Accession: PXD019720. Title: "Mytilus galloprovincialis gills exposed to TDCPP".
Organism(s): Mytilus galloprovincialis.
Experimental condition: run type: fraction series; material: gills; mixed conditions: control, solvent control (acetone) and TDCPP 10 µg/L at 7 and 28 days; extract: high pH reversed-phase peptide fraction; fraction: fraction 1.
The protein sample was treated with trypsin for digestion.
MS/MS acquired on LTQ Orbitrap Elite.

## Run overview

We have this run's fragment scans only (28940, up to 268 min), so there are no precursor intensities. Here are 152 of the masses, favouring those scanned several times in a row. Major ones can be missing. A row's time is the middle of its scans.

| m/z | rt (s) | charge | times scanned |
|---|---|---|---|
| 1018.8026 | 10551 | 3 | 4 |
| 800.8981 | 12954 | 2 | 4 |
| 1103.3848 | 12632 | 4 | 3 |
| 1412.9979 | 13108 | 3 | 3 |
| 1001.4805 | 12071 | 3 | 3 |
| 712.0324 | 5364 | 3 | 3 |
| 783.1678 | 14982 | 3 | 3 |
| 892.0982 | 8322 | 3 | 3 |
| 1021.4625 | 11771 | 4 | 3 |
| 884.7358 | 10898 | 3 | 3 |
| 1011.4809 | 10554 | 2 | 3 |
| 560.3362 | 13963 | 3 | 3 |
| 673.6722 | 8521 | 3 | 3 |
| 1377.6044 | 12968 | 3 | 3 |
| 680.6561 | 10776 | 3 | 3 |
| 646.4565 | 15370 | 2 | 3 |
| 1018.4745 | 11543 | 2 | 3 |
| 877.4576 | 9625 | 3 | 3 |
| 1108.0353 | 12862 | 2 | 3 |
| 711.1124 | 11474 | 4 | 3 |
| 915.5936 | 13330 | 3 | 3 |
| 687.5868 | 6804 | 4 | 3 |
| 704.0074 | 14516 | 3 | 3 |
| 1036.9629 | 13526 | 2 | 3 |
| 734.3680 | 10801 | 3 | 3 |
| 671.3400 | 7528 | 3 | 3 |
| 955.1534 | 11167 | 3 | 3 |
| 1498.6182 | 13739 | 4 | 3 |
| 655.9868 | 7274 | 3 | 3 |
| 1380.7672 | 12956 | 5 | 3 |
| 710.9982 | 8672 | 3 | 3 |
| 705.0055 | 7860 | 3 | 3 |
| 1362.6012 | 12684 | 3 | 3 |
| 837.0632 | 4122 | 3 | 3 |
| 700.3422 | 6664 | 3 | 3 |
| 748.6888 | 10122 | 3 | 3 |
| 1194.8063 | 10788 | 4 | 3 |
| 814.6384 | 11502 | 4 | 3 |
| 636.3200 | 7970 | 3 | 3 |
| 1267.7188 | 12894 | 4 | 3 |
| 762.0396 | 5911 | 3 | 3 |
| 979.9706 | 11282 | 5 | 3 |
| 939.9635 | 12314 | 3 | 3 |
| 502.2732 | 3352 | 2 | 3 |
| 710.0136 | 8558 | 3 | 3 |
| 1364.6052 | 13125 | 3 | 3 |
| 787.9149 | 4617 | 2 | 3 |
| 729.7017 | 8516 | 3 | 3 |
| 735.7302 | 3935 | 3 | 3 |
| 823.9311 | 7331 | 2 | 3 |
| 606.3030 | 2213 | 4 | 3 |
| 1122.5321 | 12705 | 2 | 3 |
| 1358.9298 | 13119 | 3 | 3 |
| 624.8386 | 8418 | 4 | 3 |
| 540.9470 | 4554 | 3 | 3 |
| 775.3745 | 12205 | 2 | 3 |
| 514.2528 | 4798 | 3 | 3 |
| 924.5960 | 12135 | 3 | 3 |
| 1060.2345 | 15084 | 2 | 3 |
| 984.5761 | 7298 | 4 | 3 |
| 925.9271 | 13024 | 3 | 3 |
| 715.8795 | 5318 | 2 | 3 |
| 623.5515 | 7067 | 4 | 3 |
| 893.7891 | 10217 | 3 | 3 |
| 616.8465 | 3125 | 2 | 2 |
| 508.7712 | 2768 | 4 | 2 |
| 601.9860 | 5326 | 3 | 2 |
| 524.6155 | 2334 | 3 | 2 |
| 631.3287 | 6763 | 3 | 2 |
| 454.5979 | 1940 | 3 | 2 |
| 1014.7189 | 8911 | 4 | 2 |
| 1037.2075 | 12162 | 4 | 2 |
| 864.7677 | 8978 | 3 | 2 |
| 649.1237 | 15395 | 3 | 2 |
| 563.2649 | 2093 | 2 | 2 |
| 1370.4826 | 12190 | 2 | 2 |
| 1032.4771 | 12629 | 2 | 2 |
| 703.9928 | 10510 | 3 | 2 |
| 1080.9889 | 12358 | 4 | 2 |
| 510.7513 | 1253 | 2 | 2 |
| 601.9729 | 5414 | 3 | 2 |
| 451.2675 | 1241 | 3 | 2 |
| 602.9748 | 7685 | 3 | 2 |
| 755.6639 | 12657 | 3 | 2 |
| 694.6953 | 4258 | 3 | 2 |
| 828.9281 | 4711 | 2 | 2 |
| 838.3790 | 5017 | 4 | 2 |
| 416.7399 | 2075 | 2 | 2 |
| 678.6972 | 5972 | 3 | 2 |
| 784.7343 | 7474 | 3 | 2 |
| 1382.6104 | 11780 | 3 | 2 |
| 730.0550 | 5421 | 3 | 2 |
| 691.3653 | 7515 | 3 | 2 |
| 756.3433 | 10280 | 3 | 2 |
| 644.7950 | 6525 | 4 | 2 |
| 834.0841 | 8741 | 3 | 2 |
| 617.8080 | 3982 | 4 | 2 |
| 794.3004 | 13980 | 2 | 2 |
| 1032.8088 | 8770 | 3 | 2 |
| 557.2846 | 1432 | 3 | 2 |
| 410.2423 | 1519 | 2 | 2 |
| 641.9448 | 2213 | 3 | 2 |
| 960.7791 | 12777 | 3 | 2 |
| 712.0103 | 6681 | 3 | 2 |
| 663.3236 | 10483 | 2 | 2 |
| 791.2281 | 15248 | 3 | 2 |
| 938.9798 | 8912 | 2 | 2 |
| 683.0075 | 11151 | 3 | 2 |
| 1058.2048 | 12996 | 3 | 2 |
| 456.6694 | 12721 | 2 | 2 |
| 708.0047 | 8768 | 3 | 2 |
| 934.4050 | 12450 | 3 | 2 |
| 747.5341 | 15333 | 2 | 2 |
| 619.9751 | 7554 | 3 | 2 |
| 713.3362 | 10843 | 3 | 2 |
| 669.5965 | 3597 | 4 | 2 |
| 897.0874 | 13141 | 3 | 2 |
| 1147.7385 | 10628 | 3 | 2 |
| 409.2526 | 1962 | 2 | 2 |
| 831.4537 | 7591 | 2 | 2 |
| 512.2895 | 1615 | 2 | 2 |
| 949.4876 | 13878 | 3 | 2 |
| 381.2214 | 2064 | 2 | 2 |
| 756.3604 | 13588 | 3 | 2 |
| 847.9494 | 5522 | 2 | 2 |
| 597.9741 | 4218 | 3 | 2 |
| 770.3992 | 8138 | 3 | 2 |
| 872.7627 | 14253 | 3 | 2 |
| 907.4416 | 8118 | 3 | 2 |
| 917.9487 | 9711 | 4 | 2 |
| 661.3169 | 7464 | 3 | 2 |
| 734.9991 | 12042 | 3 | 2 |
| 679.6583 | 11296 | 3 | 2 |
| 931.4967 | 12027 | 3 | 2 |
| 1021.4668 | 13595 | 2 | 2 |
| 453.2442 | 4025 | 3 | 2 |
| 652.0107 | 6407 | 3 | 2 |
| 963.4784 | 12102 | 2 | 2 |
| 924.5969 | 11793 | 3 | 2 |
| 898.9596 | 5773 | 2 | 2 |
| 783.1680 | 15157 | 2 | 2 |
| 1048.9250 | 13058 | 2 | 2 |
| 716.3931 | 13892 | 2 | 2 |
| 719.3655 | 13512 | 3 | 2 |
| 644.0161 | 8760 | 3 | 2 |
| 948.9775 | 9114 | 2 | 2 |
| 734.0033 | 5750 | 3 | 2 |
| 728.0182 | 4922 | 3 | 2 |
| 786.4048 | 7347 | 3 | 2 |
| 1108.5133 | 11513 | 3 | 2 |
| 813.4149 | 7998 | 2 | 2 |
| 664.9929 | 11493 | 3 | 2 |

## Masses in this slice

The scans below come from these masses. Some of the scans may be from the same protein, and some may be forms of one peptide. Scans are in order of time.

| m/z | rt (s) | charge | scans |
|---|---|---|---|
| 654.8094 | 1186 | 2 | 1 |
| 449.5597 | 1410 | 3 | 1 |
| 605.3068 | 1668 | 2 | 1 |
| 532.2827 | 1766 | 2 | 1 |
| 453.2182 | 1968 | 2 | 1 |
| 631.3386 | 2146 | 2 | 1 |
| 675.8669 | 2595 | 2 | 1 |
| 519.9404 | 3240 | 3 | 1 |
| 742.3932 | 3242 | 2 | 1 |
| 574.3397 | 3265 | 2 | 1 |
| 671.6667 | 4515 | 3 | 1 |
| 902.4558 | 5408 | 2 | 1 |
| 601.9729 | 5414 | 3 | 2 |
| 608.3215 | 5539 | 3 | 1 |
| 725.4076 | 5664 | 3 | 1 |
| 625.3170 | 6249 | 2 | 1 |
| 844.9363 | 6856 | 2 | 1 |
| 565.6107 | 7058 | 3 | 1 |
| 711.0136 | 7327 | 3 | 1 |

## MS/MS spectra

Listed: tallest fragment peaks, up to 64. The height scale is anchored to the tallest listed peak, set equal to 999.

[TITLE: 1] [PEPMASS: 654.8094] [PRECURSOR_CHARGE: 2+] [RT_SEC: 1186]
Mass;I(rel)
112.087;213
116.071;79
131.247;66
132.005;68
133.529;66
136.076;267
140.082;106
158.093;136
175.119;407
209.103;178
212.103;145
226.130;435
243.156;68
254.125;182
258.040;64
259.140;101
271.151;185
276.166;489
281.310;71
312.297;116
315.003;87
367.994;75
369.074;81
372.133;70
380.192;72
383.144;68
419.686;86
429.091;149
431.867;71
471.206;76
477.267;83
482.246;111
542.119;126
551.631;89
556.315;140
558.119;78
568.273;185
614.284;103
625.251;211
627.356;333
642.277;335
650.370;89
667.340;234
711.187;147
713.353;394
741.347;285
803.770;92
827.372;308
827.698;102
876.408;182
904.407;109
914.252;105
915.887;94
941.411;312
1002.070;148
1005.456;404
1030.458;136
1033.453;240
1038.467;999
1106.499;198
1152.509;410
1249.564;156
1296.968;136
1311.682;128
Matched peaks: y8 at 1038.467, y2 at 276.166, y9 at 1152.509, y1 at 175.119, a8 at 1005.456, a6 at 713.353, b5 at 642.277, y7 at 941.411, y6 at 827.372, b6 at 741.347, Imm-Y at 136.076, b8 at 1033.453, y5 at 667.340, Imm-R-NH3 at 112.087, b5-NH3 at 625.251, b2 at 271.151, y4 at 568.273, b2-NH3 at 254.125, a7 at 876.408, internal-NP at 212.103, y1-NH3 at 158.093, b4 at 482.246, b7 at 904.407, a5 at 614.284, y2-NH3 at 259.140, y7^2 at 471.206, internal-PNC(cam) at 372.133, a2 at 243.156
Putative peptide: RNPNC(cam)VYETR
Reliability: confident, 99%
From: Cilia- and flagella-associated protein 77 (MGAL_10B044027, A0A8B6F8W6)

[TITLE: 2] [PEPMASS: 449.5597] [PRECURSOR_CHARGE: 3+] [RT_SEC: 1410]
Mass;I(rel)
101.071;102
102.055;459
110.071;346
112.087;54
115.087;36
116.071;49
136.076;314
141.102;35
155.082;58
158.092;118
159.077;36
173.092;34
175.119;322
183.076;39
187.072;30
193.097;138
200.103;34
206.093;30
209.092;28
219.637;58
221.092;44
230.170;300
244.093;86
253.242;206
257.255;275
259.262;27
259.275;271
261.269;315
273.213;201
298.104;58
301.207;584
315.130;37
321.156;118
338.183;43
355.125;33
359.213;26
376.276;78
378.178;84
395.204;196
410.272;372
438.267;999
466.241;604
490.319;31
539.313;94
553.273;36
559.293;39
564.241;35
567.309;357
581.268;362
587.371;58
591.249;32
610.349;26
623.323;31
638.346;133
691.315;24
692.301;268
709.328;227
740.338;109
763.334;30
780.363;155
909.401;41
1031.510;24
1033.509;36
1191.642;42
Matched peaks: b2 at 438.267, y4 at 466.241, b1 at 301.207, Imm-E at 102.055, a2 at 410.272, y5 at 581.268, b3 at 567.309, Imm-H at 110.071, y1 at 175.119, Imm-Y at 136.076, intact tag at 230.170, y6-NH3 at 692.301, y6 at 709.328, a1 at 273.213, y3 at 395.204, y7 at 780.363, internal-GY-CO at 193.097, b4 at 638.346, y2-NH3 at 321.156, y1-NH3 at 158.092, Imm-Q at 101.071, a3 at 539.313, internal-QD at 244.093, y3-NH3 at 378.178, b2^2 at 219.637, Imm-R-NH3 at 112.087, internal-GY at 221.092, y2 at 338.183, y8 at 909.401, internal-AQD at 315.130, internal-DA-CO at 159.077, y5-NH3 at 564.241, internal-AQ at 200.103, internal-DA at 187.072, y7-NH3 at 763.334, a4 at 610.349, y6-H2O at 691.315
Putative peptide: (tmt)-AHEAQDAGYR
Reliability: confident, 99%
From: Serine/threonine-protein phosphatase (MGAL_10B038442, A0A8B6EPD3)

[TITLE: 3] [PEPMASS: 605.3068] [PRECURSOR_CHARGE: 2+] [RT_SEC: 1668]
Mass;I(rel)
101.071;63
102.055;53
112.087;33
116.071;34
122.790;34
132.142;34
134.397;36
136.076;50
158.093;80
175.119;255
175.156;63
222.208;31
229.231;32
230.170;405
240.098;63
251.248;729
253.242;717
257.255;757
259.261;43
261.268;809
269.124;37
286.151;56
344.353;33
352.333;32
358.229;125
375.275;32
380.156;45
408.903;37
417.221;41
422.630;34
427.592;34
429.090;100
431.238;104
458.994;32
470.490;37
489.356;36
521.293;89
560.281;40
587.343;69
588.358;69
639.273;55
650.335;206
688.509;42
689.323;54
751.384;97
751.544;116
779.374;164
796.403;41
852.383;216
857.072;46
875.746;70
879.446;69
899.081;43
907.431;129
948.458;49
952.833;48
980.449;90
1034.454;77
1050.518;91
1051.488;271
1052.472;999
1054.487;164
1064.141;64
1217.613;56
Matched peaks: intact tag at 230.170, y1 at 175.119, y6 at 852.383, b3 at 650.335, b4 at 779.374, b5 at 907.431, b1 at 358.229, y3 at 431.238, a4 at 751.384, b2 at 521.293, y1-NH3 at 158.093, a5 at 879.446, Imm-Q at 101.071, y2-NH3 at 286.151, y5 at 689.323, Imm-E at 102.055, Imm-Y at 136.076, y4 at 560.281, Imm-R-NH3 at 112.087
Putative peptide: (tmt)-QYEEQQR
Reliability: confident, 99%
From: Uncharacterized protein (MGAL_10B079211, A0A8B6EH93)

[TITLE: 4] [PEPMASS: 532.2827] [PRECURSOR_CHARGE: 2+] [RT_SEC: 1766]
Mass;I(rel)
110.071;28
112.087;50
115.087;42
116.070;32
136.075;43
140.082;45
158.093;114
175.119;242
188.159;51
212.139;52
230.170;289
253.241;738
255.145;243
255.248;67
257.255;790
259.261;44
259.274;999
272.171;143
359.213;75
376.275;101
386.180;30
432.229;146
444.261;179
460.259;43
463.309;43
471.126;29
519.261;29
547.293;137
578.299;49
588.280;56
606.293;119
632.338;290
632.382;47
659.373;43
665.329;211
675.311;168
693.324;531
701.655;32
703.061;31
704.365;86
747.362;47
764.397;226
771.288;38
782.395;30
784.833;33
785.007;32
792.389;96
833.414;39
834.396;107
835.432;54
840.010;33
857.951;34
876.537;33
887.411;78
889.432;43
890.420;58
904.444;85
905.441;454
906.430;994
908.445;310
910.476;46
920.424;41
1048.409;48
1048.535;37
Matched peaks: b5 at 693.324, y6 at 632.338, intact tag at 230.170, y2-NH3 at 255.145, y1 at 175.119, a6 at 764.397, a5 at 665.329, b5-H2O at 675.311, b2 at 432.229, y2 at 272.171, b4 at 606.293, y1-NH3 at 158.093, b6 at 792.389, b4-H2O at 588.280, Imm-R-NH3 at 112.087, a4 at 578.299, y7 at 747.362, b3 at 519.261
Putative peptide: (tmt)-SDSSSVPR
Reliability: confident, 99%
From: Sec1 family domain-containing protein 1 (MGAL_10B034294, A0A8B6CFI8)

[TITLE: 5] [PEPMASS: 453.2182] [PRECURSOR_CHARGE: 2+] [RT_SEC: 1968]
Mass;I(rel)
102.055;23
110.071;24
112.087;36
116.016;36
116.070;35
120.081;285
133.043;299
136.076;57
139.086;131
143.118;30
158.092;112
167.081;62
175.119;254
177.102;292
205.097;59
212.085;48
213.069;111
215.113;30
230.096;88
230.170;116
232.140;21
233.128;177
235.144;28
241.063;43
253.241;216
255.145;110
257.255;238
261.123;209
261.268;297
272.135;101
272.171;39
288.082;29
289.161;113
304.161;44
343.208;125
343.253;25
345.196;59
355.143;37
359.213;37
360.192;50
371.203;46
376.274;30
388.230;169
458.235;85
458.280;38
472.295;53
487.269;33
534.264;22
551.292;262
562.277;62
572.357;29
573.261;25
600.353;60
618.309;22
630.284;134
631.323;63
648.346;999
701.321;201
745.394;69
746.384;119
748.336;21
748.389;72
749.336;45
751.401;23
Matched peaks: y6 at 648.346, a1 at 133.043, y5 at 551.292, y1 at 175.119, internal-PY at 261.123, internal-PY-CO at 233.128, y4 at 388.230, y3 at 289.161, y1-NH3 at 158.092, y3-NH3 at 272.135, a2 at 230.096, y7 at 745.394, y6-NH3 at 631.323, Imm-Y at 136.076, internal-PYV at 360.192, y4-NH3 at 371.203, b3 at 355.143, Imm-R-NH3 at 112.087, y2-NH3 at 215.113, y5-NH3 at 534.264, y2 at 232.140
Putative peptide: C(cam)PPYVGGR
Reliability: confident, 99%
From: Short-chain collagen C4-like (MGAL_10B013661, A0A8B6FC70)

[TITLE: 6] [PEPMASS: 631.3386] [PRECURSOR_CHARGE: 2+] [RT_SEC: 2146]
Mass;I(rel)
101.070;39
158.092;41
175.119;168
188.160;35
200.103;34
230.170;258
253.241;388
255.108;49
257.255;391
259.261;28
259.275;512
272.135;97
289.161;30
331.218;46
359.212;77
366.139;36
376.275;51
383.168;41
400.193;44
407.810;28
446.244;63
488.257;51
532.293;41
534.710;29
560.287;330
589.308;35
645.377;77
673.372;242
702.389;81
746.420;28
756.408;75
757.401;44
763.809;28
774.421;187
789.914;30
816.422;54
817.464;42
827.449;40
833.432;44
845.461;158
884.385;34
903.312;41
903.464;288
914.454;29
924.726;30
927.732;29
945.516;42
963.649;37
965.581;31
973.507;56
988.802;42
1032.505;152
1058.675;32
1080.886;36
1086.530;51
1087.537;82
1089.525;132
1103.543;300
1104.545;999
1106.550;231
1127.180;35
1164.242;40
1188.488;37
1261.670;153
Matched peaks: b3 at 560.287, y8 at 903.464, intact tag at 230.170, b4 at 673.372, b5 at 774.421, y1 at 175.119, b6 at 845.461, precursor at 1261.670, y2-NH3 at 272.135, y6 at 702.389, a4 at 645.377, b1 at 359.212, b5-H2O at 756.408, b2 at 446.244, b7 at 973.507, y4 at 488.257, a1 at 331.218, y3-NH3 at 400.193, a6 at 817.464, a7 at 945.516, y1-NH3 at 158.092, a3 at 532.293, b6-H2O at 827.449, Imm-Q at 101.070, y5 at 589.308, y2 at 289.161, a5 at 746.420
Putative peptide: (tmt)-ESNITAQNR
Reliability: confident, 99%
From: Uncharacterized protein (MGAL_10B053203, A0A8B6FKL3)

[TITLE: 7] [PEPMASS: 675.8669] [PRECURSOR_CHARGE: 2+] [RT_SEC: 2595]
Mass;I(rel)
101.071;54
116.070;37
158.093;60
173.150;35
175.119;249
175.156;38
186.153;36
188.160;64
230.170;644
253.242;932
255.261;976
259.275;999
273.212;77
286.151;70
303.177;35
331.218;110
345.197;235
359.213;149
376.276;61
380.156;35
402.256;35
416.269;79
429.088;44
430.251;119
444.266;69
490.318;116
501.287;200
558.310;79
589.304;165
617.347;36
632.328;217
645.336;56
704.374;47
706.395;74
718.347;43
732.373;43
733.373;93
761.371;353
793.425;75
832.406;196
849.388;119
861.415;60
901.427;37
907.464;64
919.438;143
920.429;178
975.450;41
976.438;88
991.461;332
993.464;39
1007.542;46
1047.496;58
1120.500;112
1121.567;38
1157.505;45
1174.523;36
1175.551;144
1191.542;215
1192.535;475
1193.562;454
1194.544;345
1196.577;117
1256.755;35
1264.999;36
Matched peaks: intact tag at 230.170, b1 at 345.197, y2 at 490.318, a2 at 416.269, b3 at 558.310, y5 at 793.425, y4 at 706.395, b2 at 444.266, y6 at 907.464, y1 at 376.276, b6 at 861.415, b4 at 645.336, a5 at 704.374, b5 at 732.373, b7 at 975.450, a4 at 617.347
Putative peptide: (tmt)-DVNSSENK(tmt)
Reliability: fairly confident, 90%
From: Inner nuclear membrane protein Man1 (MGAL_10B046346, A0A8B6DTL7)
Likely co-fragmented peptide: (tmt)-EAAMEASQQR, charge 2, m/z 675.34; its peaks: y1 at 175.119, y2 at 303.177, b2 at 430.251, b3 at 501.287, y5 at 589.304, b4 at 632.328, y6 at 718.347, b5 at 761.371, b6 at 832.406, y7 at 849.388, b7 at 919.438, y8 at 920.429, y9 at 991.461, b8 at 1047.496, b9 at 1175.551

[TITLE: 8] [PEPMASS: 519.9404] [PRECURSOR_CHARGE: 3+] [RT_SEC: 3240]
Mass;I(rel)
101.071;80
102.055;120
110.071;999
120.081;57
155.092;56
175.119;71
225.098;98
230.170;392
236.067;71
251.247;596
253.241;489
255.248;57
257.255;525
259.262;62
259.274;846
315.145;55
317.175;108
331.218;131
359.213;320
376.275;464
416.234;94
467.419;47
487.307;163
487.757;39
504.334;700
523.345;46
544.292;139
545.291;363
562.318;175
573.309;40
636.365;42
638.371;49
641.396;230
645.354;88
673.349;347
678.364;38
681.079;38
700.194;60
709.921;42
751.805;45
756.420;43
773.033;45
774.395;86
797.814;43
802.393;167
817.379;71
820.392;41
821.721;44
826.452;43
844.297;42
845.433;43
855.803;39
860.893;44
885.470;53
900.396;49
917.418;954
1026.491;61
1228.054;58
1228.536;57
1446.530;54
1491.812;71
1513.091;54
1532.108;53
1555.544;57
Matched peaks: Imm-H at 110.071, b5 at 917.418, y2 at 504.334, y1 at 376.275, intact tag at 230.170, b2 at 545.291, b3 at 673.349, b1 at 359.213, y3 at 641.396, b4 at 802.393, y2-NH3 at 487.307, a1 at 331.218, Imm-E at 102.055, a3 at 645.354, a4 at 774.395, Imm-Q at 101.071, internal-WQ at 315.145, y5 at 885.470, b5-NH3 at 900.396, y4 at 756.420
Putative peptide: (tmt)-EWQEDHQK(tmt)
Reliability: confident, 99%
From: phenylalanine--tRNA ligase (MGAL_10B027960, A0A8B6EBF2)

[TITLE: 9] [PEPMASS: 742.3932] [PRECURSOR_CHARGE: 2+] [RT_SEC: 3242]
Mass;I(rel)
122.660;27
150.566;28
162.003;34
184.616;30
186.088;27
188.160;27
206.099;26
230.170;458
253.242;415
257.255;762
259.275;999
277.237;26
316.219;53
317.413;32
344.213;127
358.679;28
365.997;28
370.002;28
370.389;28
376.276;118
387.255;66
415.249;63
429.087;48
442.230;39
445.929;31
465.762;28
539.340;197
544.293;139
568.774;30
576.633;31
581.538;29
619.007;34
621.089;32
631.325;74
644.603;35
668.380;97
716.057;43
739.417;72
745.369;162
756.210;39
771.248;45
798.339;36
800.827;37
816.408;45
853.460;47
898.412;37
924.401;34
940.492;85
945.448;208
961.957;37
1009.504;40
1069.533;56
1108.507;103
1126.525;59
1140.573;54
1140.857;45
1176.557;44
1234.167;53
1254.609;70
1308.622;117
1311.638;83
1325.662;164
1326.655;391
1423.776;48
Matched peaks: intact tag at 230.170, b7 at 945.448, y2 at 539.340, b5 at 745.369, b3 at 544.293, b1 at 344.213, y1 at 376.276, b8 at 1108.507, y3 at 668.380, y6 at 940.492, b4 at 631.325, y4 at 739.417, a2 at 387.255, b2 at 415.249, y7 at 1069.533, y8 at 1140.573, a1 at 316.219, y5 at 853.460, b6 at 816.408
Putative peptide: (tmt)-NAESNAEYK(tmt)
Reliability: confident, 99%
From: Large ribosomal subunit protein uL22 (MGAL_10B051120, A0A8B6EA63)

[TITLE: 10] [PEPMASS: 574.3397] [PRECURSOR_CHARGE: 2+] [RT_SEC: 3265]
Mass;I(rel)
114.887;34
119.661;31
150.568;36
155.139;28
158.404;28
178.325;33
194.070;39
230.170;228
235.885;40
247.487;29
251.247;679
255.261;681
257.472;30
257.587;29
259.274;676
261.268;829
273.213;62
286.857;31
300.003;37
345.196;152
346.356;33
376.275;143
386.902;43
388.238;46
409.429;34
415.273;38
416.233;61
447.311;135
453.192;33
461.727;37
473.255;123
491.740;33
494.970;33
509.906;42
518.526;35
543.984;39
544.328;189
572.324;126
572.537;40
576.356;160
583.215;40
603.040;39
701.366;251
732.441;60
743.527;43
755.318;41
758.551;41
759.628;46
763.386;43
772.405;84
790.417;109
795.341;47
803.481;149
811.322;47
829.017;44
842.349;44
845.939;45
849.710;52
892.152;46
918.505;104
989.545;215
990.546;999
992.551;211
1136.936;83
Matched peaks: b5 at 701.366, intact tag at 230.170, a4 at 544.328, y3 at 576.356, b1 at 345.196, y6 at 803.481, y1 at 376.275, y2 at 447.311, b4 at 572.324, b3 at 473.255, b6 at 772.405, b2 at 416.233, y5 at 732.441, a2 at 388.238
Putative peptide: (tmt)-DAGVEAK(tmt)
Reliability: confident, 99%
From: NAD(P) transhydrogenase, mitochondrial (MGAL_10B079845, A0A8B6HSX3)

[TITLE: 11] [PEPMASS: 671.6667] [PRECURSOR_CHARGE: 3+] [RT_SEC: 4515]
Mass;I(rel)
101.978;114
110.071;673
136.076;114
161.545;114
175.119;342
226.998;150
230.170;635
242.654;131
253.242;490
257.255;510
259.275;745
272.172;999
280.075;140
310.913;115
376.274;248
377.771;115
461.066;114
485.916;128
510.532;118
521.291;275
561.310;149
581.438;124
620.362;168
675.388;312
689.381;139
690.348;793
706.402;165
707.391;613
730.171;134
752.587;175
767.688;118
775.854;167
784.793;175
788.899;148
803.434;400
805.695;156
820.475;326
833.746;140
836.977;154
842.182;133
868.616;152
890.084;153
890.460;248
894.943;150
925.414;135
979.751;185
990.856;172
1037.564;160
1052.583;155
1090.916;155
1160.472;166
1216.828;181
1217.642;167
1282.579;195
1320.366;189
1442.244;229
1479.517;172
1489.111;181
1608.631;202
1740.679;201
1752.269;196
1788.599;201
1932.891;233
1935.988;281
Matched peaks: b4 at 690.348, intact tag at 230.170, b5 at 803.434, y4 at 675.388, y1 at 376.274, b6 at 890.460, b3 at 561.310
Putative peptide: (tmt)-TTEEISSSC(cam)NPDSK(tmt)
Reliability: fairly confident, 85%
From: Serine/threonine-protein phosphatase 6 regulatory subunit 3 (MGAL_10B025671, A0A8B6H459)

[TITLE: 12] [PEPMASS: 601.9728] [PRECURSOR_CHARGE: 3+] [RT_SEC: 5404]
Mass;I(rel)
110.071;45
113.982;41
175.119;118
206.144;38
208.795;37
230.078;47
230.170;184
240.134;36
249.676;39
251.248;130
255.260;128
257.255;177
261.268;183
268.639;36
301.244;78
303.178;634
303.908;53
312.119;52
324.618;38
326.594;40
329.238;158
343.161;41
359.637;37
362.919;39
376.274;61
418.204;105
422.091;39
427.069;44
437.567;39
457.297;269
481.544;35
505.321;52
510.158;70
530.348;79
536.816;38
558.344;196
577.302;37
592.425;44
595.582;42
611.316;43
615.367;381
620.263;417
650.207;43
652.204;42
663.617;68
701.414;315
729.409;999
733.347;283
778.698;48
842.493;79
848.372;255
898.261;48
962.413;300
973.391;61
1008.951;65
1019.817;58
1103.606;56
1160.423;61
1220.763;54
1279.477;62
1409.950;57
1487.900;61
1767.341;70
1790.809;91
Matched peaks: b5 at 729.409, y2 at 303.178, y5 at 620.263, b4 at 615.367, a5 at 701.414, y8 at 962.413, y6 at 733.347, b2 at 457.297, y7 at 848.372, b3 at 558.344, intact tag at 230.170, b1 at 329.238, y1 at 175.119, y3 at 418.204, b6 at 842.493, a3 at 530.348, a1 at 301.244, internal-ND at 230.078, internal-IND at 343.161
Putative peptide: (tmt)-VQTGNINDLSDDQR
Reliability: confident, 99%
From: phenylalanine--tRNA ligase (MGAL_10B027960, A0A8B6EBF2)

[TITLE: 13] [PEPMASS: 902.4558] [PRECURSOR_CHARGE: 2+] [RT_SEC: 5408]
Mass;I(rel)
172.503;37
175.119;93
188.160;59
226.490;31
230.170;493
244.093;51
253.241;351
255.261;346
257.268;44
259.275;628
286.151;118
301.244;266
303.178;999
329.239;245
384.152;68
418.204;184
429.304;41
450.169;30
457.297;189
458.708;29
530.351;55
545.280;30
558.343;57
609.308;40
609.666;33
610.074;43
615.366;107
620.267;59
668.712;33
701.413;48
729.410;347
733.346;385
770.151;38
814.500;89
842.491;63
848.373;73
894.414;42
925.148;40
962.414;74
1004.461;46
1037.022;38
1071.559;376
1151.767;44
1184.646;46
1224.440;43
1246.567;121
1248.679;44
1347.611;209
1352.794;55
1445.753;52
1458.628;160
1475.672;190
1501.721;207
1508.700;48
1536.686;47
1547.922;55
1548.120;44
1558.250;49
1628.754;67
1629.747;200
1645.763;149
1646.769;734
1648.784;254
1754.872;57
The same neutral mass as scan 12, at another charge and at about the same time. Shared peaks include that scan's b6, y1, y2, y3, y5, y6, y7 and y8.
Matched peaks: y2 at 303.178, intact tag at 230.170, y6 at 733.346, b8 at 1071.559, b5 at 729.410, a1 at 301.244, b1 at 329.239, y12 at 1347.611, b12 at 1501.721, y13 at 1475.672, b2 at 457.297, y3 at 418.204, y11 at 1246.567, y2-NH3 at 286.151, b4 at 615.366, y1 at 175.119, a6 at 814.500, y8 at 962.414, y7 at 848.373, b6 at 842.491, y5 at 620.267, b3 at 558.343, a3 at 530.351, internal-DQ at 244.093, a5 at 701.413, b9 at 1184.646, a2 at 429.304
Putative peptide: (tmt)-VQTGNINDLSDDQR
Reliability: confident, 99%
From: phenylalanine--tRNA ligase (MGAL_10B027960, A0A8B6EBF2)

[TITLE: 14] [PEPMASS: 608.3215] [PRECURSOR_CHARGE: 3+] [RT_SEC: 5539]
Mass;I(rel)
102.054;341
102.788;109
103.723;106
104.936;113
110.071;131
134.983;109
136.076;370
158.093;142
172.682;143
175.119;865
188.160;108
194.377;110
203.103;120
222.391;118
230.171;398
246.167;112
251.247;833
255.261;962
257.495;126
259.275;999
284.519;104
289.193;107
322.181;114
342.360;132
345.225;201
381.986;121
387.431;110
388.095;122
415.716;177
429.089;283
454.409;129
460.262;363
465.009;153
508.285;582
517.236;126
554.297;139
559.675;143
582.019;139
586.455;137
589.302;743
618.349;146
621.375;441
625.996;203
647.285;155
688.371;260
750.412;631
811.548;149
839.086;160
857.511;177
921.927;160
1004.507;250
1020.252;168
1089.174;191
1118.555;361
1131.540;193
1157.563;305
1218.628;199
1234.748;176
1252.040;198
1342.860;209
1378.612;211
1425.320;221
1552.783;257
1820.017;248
Matched peaks: y1 at 175.119, b3 at 589.302, y6 at 750.412, y4 at 508.285, y5 at 621.375, intact tag at 230.171, Imm-Y at 136.076, b2 at 460.262, y9-NH3 at 1118.555, Imm-E at 102.054, b4 at 688.371, y8-NH3 at 1004.507, y3 at 345.225, y1-NH3 at 158.093
Putative peptide: (tmt)-TEEVNDREIYGLR
Reliability: confident, 99%
From: DUF4590 domain-containing protein (MGAL_10B080377, A0A8B6GM98)

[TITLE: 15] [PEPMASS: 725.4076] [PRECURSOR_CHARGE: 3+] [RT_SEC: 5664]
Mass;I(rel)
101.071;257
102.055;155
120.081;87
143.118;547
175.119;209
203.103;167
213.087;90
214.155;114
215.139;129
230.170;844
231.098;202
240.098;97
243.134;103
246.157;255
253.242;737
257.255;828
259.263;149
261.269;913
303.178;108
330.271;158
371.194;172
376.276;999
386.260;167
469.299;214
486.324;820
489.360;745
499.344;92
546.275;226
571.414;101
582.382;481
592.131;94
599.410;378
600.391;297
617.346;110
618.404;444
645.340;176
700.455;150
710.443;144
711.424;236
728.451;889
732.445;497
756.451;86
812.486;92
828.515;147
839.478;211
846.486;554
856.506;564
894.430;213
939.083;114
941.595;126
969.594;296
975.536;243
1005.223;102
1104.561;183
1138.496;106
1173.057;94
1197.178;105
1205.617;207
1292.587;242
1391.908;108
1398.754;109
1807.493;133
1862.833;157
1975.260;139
Matched peaks: y1 at 376.276, b4 at 728.451, intact tag at 230.170, b2 at 486.324, y2 at 489.360, b5 at 856.506, y5 at 846.486, y4 at 732.445, b3-NH3 at 582.382, y3 at 618.404, b3 at 599.410, y3-H2O at 600.391, b6 at 969.594, a1 at 101.071, y6 at 975.536, b4-NH3 at 711.424, b2-NH3 at 469.299, b5-NH3 at 839.478, y8 at 1205.617, internal-TE at 231.098, y7 at 1104.561, internal-IEQ at 371.194, internal-TE-CO at 203.103, Imm-E at 102.055, a4 at 700.455, a5 at 828.515, b4-H2O at 710.443, internal-LT at 215.139, a6 at 941.595, internal-IE at 243.134, a3 at 571.414, internal-TE-H2O at 213.087
Putative peptide: QK(tmt)IEQLTEENNELK(tmt)
Reliability: confident, 99%
From: c-Myc-binding protein (MGAL_10B092677, A0A8B6GPL4)

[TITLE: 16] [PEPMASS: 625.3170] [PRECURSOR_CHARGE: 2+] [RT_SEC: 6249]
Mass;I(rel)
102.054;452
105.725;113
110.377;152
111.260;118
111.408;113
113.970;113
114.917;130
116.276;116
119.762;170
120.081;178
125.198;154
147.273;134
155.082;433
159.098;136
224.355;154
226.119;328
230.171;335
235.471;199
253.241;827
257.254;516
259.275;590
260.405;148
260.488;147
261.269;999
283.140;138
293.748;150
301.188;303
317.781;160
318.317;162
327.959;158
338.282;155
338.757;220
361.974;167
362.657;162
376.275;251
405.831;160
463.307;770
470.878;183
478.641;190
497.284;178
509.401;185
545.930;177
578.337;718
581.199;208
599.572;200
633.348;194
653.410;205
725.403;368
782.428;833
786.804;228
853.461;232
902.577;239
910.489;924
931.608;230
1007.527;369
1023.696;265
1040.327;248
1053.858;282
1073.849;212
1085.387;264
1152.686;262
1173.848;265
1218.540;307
Matched peaks: y7 at 910.489, y5 at 782.428, y2 at 463.307, y3 at 578.337, Imm-E at 102.054, y8 at 1007.527, y4 at 725.403, intact tag at 230.171, internal-PGA at 226.119, y1 at 376.275, y6 at 853.461, Imm-F at 120.081, internal-PGAG at 283.140
Putative peptide: (ac)-AEPGAGFDSK(tmt)
Reliability: confident, 99%
From: Tumor necrosis factor alpha-induced protein 8-like protein (MGAL_10B030044, A0A8B6EHT2)

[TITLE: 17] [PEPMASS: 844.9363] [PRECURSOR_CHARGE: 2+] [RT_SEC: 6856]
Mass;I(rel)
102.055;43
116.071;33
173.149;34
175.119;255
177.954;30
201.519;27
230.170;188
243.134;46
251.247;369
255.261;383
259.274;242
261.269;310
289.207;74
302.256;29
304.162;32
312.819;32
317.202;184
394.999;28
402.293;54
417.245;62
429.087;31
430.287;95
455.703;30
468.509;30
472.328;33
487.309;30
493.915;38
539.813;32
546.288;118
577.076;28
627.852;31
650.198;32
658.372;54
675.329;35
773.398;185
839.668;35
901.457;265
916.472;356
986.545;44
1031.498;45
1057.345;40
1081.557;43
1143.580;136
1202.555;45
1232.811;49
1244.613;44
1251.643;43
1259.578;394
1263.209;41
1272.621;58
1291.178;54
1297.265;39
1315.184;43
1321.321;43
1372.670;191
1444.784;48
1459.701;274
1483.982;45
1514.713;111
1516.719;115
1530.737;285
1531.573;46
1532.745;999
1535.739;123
Matched peaks: y11 at 1259.578, y7 at 916.472, b7 at 901.457, y1 at 175.119, y12 at 1372.670, intact tag at 230.170, b6 at 773.398, b1 at 317.202, b9 at 1143.580, y4 at 546.288, b2 at 430.287, a1 at 289.207, y3 at 417.245, b10 at 1272.621, b5 at 658.372, a2 at 402.293, y10 at 1202.555, y8 at 1031.498, Imm-E at 102.055, y5 at 675.329, y2 at 304.162, b3 at 487.309
Putative peptide: (tmt)-SIGGNDQLEELER
Reliability: confident, 99%
From: Glutaredoxin 3 (MGAL_10B013905, A0A8B6FCK0)

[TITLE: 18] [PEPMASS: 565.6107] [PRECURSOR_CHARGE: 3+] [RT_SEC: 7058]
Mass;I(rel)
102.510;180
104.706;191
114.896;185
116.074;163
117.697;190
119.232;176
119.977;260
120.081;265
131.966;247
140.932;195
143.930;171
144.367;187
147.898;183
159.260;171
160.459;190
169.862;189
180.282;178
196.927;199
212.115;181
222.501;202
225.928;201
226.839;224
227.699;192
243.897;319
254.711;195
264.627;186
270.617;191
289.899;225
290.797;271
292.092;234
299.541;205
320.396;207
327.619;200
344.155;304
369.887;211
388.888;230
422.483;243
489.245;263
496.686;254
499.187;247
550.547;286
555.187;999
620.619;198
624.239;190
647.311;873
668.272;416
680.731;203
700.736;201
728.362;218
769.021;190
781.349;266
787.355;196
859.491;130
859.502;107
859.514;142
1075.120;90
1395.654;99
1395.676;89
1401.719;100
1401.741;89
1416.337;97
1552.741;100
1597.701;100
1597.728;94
Matched peaks: b4 at 555.187, y6 at 647.311, b5 at 668.272, y3-NH3 at 344.155, b6 at 781.349, y4 at 489.245, y7-H2O at 728.362
Putative peptide: (ac)-MDHEILAPVSAQGER
Reliability: fairly confident, 90%
From: Atlastin (MGAL_10B030732, A0A8B6CTY3)

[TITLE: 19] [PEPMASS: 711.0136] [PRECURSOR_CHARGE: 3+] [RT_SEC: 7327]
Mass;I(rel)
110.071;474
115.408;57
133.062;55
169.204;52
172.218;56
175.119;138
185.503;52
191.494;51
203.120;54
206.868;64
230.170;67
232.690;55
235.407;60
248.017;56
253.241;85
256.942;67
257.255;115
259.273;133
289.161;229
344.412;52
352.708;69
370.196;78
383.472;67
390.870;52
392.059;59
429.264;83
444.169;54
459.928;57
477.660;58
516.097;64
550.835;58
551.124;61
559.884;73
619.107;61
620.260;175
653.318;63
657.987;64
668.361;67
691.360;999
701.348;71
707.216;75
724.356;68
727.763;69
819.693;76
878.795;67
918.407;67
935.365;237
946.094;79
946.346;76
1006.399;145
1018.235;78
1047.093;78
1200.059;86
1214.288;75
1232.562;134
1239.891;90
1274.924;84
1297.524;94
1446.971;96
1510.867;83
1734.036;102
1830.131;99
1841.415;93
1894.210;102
Matched peaks: b4 at 691.360, Imm-H at 110.071, y8 at 935.365, y2 at 289.161, y5 at 620.260, y9 at 1006.399, y1 at 175.119, y11 at 1232.562, b2 at 429.264, intact tag at 230.170
Putative peptide: (tmt)-QAFDHALLAAEDTDDNR
Reliability: confident, 99%
From: Uncharacterized protein (MGAL_10B053203, A0A8B6FKL3)

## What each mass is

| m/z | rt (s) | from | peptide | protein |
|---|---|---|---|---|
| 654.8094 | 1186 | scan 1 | RNPNC(cam)VYETR | Cilia- and flagella-associated protein 77 (A0A8B6F8W6) |
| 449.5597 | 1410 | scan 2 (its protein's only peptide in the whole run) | (tmt)-AHEAQDAGYR | Serine/threonine-protein phosphatase (A0A8B6EPD3) (rests on one peptide) |
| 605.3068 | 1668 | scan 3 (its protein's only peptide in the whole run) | (tmt)-QYEEQQR | Uncharacterized protein (A0A8B6EH93) (rests on one peptide) |
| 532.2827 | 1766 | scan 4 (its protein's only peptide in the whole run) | (tmt)-SDSSSVPR | Sec1 family domain-containing protein 1 (A0A8B6CFI8) (rests on one peptide) |
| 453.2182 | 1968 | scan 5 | C(cam)PPYVGGR | Short-chain collagen C4-like (A0A8B6FC70) |
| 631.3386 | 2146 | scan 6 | (tmt)-ESNITAQNR | Uncharacterized protein (A0A8B6FKL3) |
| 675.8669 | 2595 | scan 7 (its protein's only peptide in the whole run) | (tmt)-DVNSSENK(tmt) | Inner nuclear membrane protein Man1 (A0A8B6DTL7) (rests on one peptide) |
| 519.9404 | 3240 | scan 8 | (tmt)-EWQEDHQK(tmt) | phenylalanine--tRNA ligase (A0A8B6EBF2) |
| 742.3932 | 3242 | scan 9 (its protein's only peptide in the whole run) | (tmt)-NAESNAEYK(tmt) | Large ribosomal subunit protein uL22 (A0A8B6EA63) (rests on one peptide) |
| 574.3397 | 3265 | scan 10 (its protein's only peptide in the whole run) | (tmt)-DAGVEAK(tmt) | NAD(P) transhydrogenase, mitochondrial (A0A8B6HSX3) (rests on one peptide) |
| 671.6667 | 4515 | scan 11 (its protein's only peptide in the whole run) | (tmt)-TTEEISSSC(cam)NPDSK(tmt) | Serine/threonine-protein phosphatase 6 regulatory subunit 3 (A0A8B6H459) (rests on one peptide) |
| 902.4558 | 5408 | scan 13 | (tmt)-VQTGNINDLSDDQR | phenylalanine--tRNA ligase (A0A8B6EBF2) |
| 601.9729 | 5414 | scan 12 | (tmt)-VQTGNINDLSDDQR | phenylalanine--tRNA ligase (A0A8B6EBF2) |
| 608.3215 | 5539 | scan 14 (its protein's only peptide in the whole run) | (tmt)-TEEVNDREIYGLR | DUF4590 domain-containing protein (A0A8B6GM98) (rests on one peptide) |
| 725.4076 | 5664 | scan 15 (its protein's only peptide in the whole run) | QK(tmt)IEQLTEENNELK(tmt) | c-Myc-binding protein (A0A8B6GPL4) (rests on one peptide) |
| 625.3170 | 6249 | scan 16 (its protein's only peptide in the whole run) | (ac)-AEPGAGFDSK(tmt) | Tumor necrosis factor alpha-induced protein 8-like protein (A0A8B6EHT2) (rests on one peptide) |
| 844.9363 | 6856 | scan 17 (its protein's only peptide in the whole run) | (tmt)-SIGGNDQLEELER | Glutaredoxin 3 (A0A8B6FCK0) (rests on one peptide) |
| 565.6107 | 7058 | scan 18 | (ac)-MDHEILAPVSAQGER | Atlastin (A0A8B6CTY3) |
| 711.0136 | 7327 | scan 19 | (tmt)-QAFDHALLAAEDTDDNR | Uncharacterized protein (A0A8B6FKL3) |

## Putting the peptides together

- Scans 6 and 19: 2 peptides of Uncharacterized protein (MGAL_10B053203, A0A8B6FKL3). These scans cover residues 317-333 and 370-378 of its 805 residues.
- Scans 8, 12 and 13: 2 peptides of phenylalanine--tRNA ligase (MGAL_10B027960, A0A8B6EBF2). These scans cover residues 26-33 and 137-150 of its 496 residues.